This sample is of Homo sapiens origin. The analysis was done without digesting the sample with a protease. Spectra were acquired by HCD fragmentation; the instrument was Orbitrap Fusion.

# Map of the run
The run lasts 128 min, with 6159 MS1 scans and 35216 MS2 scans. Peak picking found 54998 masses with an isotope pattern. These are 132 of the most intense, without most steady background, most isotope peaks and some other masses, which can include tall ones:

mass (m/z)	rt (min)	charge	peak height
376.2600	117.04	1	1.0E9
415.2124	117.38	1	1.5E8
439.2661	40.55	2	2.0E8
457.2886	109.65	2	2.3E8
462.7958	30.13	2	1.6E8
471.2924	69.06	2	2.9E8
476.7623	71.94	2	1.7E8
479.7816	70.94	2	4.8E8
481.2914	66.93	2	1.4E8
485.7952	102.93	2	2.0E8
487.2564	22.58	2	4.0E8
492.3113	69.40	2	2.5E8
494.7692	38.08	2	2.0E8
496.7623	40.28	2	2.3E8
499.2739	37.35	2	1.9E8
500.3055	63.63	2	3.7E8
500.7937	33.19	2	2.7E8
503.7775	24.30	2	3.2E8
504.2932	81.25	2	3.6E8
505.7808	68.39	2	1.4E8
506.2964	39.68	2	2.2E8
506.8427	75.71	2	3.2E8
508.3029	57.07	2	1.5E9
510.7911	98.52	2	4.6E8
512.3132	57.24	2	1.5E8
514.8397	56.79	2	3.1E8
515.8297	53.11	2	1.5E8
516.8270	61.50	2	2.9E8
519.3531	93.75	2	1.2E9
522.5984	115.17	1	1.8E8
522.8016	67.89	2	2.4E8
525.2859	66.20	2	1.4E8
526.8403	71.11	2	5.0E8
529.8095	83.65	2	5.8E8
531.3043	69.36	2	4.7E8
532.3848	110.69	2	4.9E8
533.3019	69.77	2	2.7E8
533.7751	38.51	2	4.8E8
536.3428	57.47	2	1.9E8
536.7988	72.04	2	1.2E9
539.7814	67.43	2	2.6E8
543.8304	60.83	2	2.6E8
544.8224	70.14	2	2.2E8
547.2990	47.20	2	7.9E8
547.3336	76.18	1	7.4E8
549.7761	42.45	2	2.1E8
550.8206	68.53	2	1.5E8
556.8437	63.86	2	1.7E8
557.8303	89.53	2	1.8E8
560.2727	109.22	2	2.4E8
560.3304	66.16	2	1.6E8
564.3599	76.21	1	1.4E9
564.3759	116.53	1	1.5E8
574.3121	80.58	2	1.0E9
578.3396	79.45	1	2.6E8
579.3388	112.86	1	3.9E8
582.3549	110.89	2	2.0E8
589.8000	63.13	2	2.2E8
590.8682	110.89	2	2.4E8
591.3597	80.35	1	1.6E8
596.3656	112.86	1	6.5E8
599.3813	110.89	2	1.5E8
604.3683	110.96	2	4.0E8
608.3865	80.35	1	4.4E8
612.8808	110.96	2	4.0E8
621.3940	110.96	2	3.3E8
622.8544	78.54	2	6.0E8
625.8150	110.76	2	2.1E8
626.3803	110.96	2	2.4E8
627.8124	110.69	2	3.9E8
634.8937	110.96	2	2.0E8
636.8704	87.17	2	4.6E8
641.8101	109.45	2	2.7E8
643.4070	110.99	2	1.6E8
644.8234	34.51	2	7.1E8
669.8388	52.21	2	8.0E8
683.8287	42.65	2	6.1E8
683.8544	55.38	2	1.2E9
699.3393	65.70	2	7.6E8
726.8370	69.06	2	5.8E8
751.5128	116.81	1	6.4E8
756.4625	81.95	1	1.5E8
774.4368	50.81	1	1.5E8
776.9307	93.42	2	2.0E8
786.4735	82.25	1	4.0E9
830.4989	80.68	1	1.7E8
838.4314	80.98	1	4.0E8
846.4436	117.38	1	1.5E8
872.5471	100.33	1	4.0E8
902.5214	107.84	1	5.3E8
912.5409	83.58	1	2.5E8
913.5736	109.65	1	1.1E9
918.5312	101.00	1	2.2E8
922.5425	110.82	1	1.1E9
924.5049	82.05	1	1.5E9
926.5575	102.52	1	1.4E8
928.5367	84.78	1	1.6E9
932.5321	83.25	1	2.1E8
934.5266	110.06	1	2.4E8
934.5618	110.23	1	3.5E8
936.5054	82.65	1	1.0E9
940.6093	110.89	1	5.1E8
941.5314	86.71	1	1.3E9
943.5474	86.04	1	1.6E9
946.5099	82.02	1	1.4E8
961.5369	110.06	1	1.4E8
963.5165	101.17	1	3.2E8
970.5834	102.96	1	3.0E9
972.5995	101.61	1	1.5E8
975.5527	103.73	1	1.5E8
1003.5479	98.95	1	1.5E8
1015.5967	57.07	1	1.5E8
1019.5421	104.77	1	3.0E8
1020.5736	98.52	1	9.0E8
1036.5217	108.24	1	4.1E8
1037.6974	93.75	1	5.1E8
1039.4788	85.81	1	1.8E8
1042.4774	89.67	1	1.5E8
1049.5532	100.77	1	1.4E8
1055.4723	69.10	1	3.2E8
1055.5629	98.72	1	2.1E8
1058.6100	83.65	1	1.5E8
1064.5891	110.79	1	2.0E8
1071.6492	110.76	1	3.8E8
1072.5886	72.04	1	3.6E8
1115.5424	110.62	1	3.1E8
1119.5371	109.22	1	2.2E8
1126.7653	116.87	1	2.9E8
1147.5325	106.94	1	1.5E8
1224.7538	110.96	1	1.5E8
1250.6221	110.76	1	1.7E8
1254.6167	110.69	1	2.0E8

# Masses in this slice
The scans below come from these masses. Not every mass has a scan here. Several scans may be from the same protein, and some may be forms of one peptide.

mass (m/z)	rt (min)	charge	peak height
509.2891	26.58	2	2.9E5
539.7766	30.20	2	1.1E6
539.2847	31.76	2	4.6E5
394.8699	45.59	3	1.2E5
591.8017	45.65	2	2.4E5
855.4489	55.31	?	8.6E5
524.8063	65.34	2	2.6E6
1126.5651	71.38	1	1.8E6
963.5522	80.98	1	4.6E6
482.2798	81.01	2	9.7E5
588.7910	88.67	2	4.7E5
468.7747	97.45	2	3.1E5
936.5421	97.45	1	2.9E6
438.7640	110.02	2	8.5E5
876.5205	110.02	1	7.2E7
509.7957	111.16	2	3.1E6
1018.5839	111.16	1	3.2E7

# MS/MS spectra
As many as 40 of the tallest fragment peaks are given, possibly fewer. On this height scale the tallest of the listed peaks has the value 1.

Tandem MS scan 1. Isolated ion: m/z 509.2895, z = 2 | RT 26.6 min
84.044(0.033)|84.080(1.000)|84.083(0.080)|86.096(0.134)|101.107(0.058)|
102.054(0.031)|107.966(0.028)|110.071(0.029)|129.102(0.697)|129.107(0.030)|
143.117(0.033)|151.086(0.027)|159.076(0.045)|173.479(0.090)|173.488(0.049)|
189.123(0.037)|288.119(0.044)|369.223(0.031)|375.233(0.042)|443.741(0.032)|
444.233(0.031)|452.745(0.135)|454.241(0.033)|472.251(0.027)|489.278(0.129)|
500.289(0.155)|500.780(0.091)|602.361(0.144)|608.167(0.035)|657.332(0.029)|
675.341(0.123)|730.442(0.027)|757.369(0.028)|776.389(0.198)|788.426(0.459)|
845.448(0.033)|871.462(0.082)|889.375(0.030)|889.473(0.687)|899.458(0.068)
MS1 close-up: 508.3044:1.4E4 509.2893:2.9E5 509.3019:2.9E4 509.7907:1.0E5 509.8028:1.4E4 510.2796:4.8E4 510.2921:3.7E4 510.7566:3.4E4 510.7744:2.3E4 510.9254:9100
Assignments: 375.23 (y3 +SRL), 489.28 (y4 +N), 602.36 (y5 +L), 788.43 (y7 +GE), 889.47 (y8 +T), 443.74 (b8++), 472.25 (y4-NH3), 871.46 (y8-H2O), 101.11 (a1), 500.78 (parent-NH3++), 159.08 (TG internal), 288.12 (TGE internal), 84.04 (immonium E-H2O), 84.08 (immonium K-NH3), 86.10 (immonium L/I), 102.05 (immonium E)
Peptide candidates:
  KTGELNSRL: near certain

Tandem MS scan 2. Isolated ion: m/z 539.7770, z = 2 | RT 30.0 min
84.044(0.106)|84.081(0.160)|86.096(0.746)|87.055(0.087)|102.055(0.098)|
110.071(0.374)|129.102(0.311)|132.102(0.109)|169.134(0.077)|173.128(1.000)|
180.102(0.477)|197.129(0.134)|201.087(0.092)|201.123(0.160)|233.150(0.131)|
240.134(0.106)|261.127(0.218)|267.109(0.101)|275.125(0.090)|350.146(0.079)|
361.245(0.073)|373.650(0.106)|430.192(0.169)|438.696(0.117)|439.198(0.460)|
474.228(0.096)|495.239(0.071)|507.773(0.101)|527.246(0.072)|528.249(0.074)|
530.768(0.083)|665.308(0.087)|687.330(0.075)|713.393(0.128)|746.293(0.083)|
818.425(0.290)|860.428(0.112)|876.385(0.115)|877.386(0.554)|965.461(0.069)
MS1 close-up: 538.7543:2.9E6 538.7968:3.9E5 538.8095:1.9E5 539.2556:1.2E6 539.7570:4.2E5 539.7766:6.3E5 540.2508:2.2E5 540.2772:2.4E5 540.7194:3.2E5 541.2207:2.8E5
Assignments: 132.10 (y1 +L), 233.15 (y2 +T), 361.25 (y3 +K), 818.43 (y7), 965.46 (y8 +M(+15.99)), 261.13 (b2 +LM(+15.99)), 474.23 (b8++), 197.13 (b2-CH4SO), 507.77 (parent-CH4SO++), 530.77 (parent-H2O++), 84.04 (immonium E-H2O), 84.08 (immonium K-NH3), 86.10 (immonium L/I), 102.06 (immonium E)
Peptide candidates:
  LM(+15.99)AEQEKTL: near certain

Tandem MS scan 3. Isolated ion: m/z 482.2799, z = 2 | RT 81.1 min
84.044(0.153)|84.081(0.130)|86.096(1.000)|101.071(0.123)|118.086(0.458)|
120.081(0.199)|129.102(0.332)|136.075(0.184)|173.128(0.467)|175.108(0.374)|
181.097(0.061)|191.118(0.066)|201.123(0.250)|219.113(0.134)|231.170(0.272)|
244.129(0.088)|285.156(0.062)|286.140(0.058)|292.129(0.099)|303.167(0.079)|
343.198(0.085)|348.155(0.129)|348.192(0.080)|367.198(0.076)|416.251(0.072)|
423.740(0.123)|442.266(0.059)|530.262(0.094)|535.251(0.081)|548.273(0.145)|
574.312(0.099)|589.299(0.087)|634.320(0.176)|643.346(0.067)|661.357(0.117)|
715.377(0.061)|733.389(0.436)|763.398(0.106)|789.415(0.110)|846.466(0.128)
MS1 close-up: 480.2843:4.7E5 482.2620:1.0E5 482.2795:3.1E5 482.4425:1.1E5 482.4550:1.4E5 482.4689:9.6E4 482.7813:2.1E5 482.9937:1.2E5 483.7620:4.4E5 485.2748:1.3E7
Assignments: 118.09 (y1 +V), 231.17 (y2 +L), 292.13 (b2 +YQ), 535.25 (b5 +SGV), 634.32 (b6 +V), 733.39 (b7 +V), 846.47 (b8 +L), 715.38 (b7-H2O), 244.13 (SGV internal), 343.20 (SGVV internal), 84.04 (immonium Q-NH3), 86.10 (immonium L/I), 101.07 (immonium Q), 136.08 (immonium Y)
Peptide candidates:
  YQSGVVVLV: near certain
Probable second peptide in the scan: TVFAEIQGV, 2+, precursor 482.26. Ions: 175.11 (y2), 201.12 (b2), 303.17 (y3), 348.19 (b3), 416.25 (y4), 548.27 (b5), 661.36 (b6), 763.40 (y7), 789.42 (b7)

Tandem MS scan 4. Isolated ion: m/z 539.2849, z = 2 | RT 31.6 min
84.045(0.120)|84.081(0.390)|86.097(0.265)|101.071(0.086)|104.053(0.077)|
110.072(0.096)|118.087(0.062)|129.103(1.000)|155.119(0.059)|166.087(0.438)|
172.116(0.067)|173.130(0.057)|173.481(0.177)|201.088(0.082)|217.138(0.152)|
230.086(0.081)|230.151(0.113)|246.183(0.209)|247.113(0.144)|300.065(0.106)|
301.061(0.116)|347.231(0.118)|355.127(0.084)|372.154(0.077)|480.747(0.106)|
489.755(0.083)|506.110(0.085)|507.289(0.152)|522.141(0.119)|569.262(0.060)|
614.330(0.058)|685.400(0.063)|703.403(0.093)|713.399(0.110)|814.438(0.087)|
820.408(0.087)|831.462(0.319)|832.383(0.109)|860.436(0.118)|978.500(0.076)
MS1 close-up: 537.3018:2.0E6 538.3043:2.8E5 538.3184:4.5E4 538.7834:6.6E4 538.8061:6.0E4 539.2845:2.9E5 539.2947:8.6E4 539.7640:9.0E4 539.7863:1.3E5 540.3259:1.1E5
Assignments: 118.09 (y1 +V), 246.18 (y2 +K), 347.23 (y3 +T), 703.40 (y6 +ENI), 831.46 (y7 +Q), 978.50 (y8 +M(+15.99)), 489.76 (y8++), 247.11 (b2 +VM(+15.99)), 480.75 (b8++), 814.44 (y7-NH3), 507.29 (parent-CH4SO++), 372.15 (QEN internal), 84.05 (immonium E-H2O), 84.08 (immonium K-NH3), 86.10 (immonium L/I), 101.07 (immonium Q), 104.05 (immonium M)
Peptide candidates:
  VM(+15.99)QENITKV: near certain

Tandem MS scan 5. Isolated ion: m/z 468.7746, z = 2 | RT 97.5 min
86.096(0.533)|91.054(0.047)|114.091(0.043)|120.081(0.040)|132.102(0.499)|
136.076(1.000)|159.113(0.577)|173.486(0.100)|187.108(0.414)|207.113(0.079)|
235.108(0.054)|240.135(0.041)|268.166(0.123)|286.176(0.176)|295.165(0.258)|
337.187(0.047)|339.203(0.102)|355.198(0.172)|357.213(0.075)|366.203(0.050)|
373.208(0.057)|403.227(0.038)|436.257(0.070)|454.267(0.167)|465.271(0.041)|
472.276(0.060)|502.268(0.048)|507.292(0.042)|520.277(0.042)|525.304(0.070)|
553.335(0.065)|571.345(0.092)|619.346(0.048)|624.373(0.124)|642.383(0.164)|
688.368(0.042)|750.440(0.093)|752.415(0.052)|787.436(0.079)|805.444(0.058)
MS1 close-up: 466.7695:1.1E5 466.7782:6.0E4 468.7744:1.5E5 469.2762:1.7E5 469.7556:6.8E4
Assignments: 132.10 (y1 +L), 295.17 (y2 +Y), 366.20 (y3 +A), 465.27 (y4 +V), 750.44 (y7 +VSV), 187.11 (b2 +SV), 286.18 (b3 +V), 373.21 (b4 +S), 472.28 (b5 +V), 571.35 (b6 +V), 642.38 (b7 +A), 805.44 (b8 +Y), 114.09 (y1-H2O), 268.17 (b3-H2O), 355.20 (b4-H2O), 454.27 (b5-H2O), 553.34 (b6-H2O), 624.37 (b7-H2O), 787.44 (b8-H2O), 159.11 (a2), 207.11 (AY-CO internal), 235.11 (AY internal), 357.21 (SVVA internal), 86.10 (immonium L/I), 136.08 (immonium Y)
Peptide candidates:
  SVVSVVAYL: near certain

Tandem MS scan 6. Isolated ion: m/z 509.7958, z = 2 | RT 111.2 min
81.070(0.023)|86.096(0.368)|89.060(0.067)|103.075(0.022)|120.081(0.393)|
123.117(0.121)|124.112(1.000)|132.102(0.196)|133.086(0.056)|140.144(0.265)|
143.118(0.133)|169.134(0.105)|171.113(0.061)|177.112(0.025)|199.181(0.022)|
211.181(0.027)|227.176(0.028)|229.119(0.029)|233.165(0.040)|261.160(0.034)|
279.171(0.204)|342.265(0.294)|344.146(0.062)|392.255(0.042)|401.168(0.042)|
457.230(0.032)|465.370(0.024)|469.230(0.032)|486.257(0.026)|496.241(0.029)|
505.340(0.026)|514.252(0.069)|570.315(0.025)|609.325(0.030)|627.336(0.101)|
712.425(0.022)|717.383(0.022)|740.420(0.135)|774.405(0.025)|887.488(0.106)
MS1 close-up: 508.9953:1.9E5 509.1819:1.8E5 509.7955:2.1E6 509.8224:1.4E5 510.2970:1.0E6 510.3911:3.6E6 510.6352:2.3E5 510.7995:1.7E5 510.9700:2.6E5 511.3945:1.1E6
Assignments: 132.10 (y1 +L), 279.17 (y2 +F), 392.26 (y3 +L), 505.34 (y4 +L), 171.11 (b2 +GL), 401.17 (b4 +DD), 514.25 (b5 +L), 627.34 (b6 +L), 740.42 (b7 +L), 887.49 (b8 +F), 261.16 (y2-H2O), 496.24 (b5-H2O), 609.33 (b6-H2O), 143.12 (a2), 486.26 (a5), 712.43 (a7), 199.18 (LL-CO internal), 227.18 (LL internal), 229.12 (LD internal), 344.15 (LDD internal), 457.23 (LDDL internal), 86.10 (immonium L/I), 120.08 (immonium F)
Peptide candidates:
  GLDDLLLFL: near certain

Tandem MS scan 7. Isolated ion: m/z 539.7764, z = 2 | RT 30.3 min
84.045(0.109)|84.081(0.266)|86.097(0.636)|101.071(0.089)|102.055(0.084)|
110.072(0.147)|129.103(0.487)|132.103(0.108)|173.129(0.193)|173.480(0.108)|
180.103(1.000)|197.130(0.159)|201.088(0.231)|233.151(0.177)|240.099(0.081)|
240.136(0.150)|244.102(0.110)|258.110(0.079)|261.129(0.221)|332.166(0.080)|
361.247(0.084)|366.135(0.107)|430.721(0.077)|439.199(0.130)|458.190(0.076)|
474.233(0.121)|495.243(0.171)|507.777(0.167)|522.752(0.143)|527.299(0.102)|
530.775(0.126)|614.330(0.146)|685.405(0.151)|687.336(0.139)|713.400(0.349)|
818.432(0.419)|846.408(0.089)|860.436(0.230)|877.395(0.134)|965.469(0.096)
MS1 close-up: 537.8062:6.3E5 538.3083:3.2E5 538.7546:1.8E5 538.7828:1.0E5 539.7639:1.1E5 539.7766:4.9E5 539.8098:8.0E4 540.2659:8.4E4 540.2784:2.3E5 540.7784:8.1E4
Same precursor as scan 2 and at about the same time. The peaks in common include scan 2's b2, b8++, y1, y2, y3, y7 and y8.
Assignments: 132.10 (y1 +L), 233.15 (y2 +T), 361.25 (y3 +K), 818.43 (y7), 965.47 (y8 +M(+15.99)), 261.13 (b2 +LM(+15.99)), 332.17 (b3 +A), 846.41 (b7), 474.23 (b8++ +T), 197.13 (b2-CH4SO), 507.78 (parent-CH4SO++), 530.78 (parent-H2O++), 458.19 (AEQE internal), 84.05 (immonium E-H2O), 84.08 (immonium K-NH3), 86.10 (immonium L/I), 101.07 (immonium Q), 102.06 (immonium E)
Peptide candidates:
  LM(+15.99)AEQEKTL: near certain
Probable second peptide in the scan: RLQESVM(+15.99)EA, 2+, precursor 539.76. Ions: 366.14 (y3), 527.30 (b4), 614.33 (b5), 713.40 (b6), 860.44 (b7)

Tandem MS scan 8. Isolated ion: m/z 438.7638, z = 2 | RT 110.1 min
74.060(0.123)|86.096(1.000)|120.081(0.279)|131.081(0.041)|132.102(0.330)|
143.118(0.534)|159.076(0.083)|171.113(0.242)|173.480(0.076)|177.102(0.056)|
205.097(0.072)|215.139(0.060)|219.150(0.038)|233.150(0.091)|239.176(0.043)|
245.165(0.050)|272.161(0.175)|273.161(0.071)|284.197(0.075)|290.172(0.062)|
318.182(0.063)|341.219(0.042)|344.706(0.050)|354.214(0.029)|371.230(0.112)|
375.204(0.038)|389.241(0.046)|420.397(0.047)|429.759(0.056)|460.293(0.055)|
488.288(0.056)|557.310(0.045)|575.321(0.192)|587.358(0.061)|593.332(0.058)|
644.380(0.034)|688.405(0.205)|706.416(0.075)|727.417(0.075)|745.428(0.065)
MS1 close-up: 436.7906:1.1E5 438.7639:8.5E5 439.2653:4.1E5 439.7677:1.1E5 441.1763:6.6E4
Assignments: 132.10 (y1 +L), 233.15 (y2 +T), 290.17 (y3 +G), 389.24 (y4 +V), 593.33 (y6 +GF), 706.42 (y7 +L), 171.11 (b2 +GL), 284.20 (b3 +L), 341.22 (b4 +G), 488.29 (b5 +F), 587.36 (b6 +V), 644.38 (b7 +G), 745.43 (b8 +T), 215.14 (y2-H2O), 272.16 (y3-H2O), 371.23 (y4-H2O), 575.32 (y6-H2O), 688.41 (y7-H2O), 727.42 (b8-H2O), 143.12 (a2), 460.29 (a5), 429.76 (parent-H2O++), 131.08 (GT-CO internal), 159.08 (GT internal), 177.10 (GF-CO internal), 205.10 (GF internal), 318.18 (LGF internal), 74.06 (immonium T), 86.10 (immonium L/I), 120.08 (immonium F)
Peptide candidates:
  GLLGFVGTL: near certain

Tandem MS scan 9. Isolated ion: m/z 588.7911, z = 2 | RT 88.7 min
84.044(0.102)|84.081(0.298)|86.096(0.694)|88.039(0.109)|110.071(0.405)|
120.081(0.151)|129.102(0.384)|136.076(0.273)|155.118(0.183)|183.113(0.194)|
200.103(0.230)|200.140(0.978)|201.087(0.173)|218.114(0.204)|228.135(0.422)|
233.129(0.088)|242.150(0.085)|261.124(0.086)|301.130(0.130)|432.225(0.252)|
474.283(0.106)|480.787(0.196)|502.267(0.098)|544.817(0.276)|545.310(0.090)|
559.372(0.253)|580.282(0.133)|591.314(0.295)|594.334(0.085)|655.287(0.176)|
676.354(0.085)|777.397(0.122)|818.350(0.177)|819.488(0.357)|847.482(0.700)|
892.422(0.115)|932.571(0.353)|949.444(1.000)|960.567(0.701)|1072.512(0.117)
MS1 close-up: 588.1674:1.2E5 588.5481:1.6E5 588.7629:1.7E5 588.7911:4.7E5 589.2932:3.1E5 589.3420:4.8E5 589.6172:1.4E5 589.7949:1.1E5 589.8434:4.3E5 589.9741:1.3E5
Assignments: 432.23 (y3 +HYL), 545.31 (y4 +L), 676.35 (y5 +M), 777.40 (y6 +T), 892.42 (y7 +D), 949.44 (y8 +G), 228.14 (b2 +NL), 200.14 (a2), 580.28 (parent-NH3++), 301.13 (HY internal), 86.10 (immonium L/I), 88.04 (immonium D), 110.07 (immonium H), 136.08 (immonium Y)
Peptide candidates:
  NLGDTMLHYL: near certain

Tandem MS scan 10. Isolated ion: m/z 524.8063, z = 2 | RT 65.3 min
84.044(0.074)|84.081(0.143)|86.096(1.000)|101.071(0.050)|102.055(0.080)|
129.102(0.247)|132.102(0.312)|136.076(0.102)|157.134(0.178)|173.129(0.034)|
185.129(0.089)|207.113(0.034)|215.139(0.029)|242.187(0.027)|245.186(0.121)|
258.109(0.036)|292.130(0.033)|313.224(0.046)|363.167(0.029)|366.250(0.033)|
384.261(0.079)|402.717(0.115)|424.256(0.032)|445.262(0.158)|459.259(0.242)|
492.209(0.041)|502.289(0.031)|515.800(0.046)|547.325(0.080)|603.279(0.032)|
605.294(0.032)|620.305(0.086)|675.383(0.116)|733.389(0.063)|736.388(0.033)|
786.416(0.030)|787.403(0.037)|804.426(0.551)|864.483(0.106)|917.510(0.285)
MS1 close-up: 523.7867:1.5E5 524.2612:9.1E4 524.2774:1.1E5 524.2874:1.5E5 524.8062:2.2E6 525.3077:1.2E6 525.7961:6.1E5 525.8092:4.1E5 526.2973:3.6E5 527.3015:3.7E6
Assignments: 132.10 (y1 +L), 245.19 (y2 +L), 502.29 (y4 +QE), 736.39 (y6 +AY), 864.48 (y7 +K), 185.13 (b2 +AL), 313.22 (b3 +K), 384.26 (b4 +A), 547.33 (b5 +Y), 675.38 (b6 +Q), 804.43 (b7 +E), 402.72 (b7++), 917.51 (b8 +L), 459.26 (b8++), 366.25 (b4-H2O), 786.42 (b7-H2O), 787.40 (b7-NH3), 157.13 (a2), 515.80 (parent-H2O++), 242.19 (LK internal), 258.11 (QE internal), 292.13 (YQ internal), 363.17 (AYQ internal), 492.21 (AYQE internal), 84.04 (immonium E-H2O), 84.08 (immonium K-NH3), 86.10 (immonium L/I), 101.07 (immonium Q), 102.06 (immonium E), 136.08 (immonium Y)
Peptide candidates:
  ALKAYQELL: near certain

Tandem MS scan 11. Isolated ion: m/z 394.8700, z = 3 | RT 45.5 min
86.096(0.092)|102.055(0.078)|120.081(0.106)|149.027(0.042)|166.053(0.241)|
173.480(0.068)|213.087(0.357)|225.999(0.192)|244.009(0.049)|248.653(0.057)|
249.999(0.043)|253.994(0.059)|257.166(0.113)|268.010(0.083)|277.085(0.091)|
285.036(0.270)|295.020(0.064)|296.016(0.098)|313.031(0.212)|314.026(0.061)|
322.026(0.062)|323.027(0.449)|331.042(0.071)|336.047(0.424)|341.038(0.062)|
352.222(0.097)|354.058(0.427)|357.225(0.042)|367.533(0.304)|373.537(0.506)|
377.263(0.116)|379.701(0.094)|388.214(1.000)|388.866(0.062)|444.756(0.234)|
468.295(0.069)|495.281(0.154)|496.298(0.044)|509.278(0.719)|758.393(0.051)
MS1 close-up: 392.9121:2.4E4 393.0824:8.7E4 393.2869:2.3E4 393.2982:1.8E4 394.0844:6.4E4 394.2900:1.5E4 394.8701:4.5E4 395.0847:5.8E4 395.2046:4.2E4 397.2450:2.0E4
Assignments: 166.05 (y1 +M(+15.99)), 357.23 (b3 +RLS), 257.17 (b4++ +R), 388.21 (b6++ +FD), 444.76 (b7++ +I), 509.28 (b8++ +E), 277.09 (y2-H2O), 496.30 (b4-NH3), 248.65 (b4-NH3++), 758.39 (b6-NH3), 379.70 (b6-NH3++), 373.54 (parent-CH4SO+++), 388.87 (parent-H2O+++), 86.10 (immonium L/I), 102.06 (immonium E), 120.08 (immonium F)
Peptide candidates:
  RLSRFDIEM(+15.99): near certain

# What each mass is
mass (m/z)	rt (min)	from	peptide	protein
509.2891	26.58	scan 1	KTGELNSRL	TAP2
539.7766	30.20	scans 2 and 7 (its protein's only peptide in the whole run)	LM(+15.99)AEQEKTL	GBP2 (rests on one peptide)
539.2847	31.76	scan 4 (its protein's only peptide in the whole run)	VM(+15.99)QENITKV	VAMP4 (rests on one peptide)
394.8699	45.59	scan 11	RLSRFDIEM(+15.99)	NLN
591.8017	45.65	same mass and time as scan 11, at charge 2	RLSRFDIEM(+15.99)	NLN
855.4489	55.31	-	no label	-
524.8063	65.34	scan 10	ALKAYQELL	TIMELESS
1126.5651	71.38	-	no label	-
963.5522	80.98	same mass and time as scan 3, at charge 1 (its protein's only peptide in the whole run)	YQSGVVVLV	SDHC (rests on one peptide)
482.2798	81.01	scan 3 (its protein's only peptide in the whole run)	YQSGVVVLV	SDHC (rests on one peptide)
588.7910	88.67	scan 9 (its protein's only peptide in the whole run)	NLGDTMLHYL	SYNJ1 (rests on one peptide)
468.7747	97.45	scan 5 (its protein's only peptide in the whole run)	SVVSVVAYL	RTN1 (rests on one peptide)
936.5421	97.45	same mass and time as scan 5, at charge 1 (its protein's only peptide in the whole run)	SVVSVVAYL	RTN1 (rests on one peptide)
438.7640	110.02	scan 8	GLLGFVGTL	TAP2
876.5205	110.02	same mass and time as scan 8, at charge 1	GLLGFVGTL	TAP2
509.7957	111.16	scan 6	GLDDLLLFL	TIMELESS
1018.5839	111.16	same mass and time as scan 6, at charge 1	GLDDLLLFL	TIMELESS

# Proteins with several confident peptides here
- Scans 1 and 8: 2 peptides of Antigen peptide transporter 2 (TAP2, Q03519). These scans cover residues 57-65 and 245-253 of its 686 residues.
- Scans 6 and 10: 2 peptides of Protein timeless homolog (TIMELESS, Q9UNS1). These scans cover residues 197-205 and 439-447 of its 1208 residues.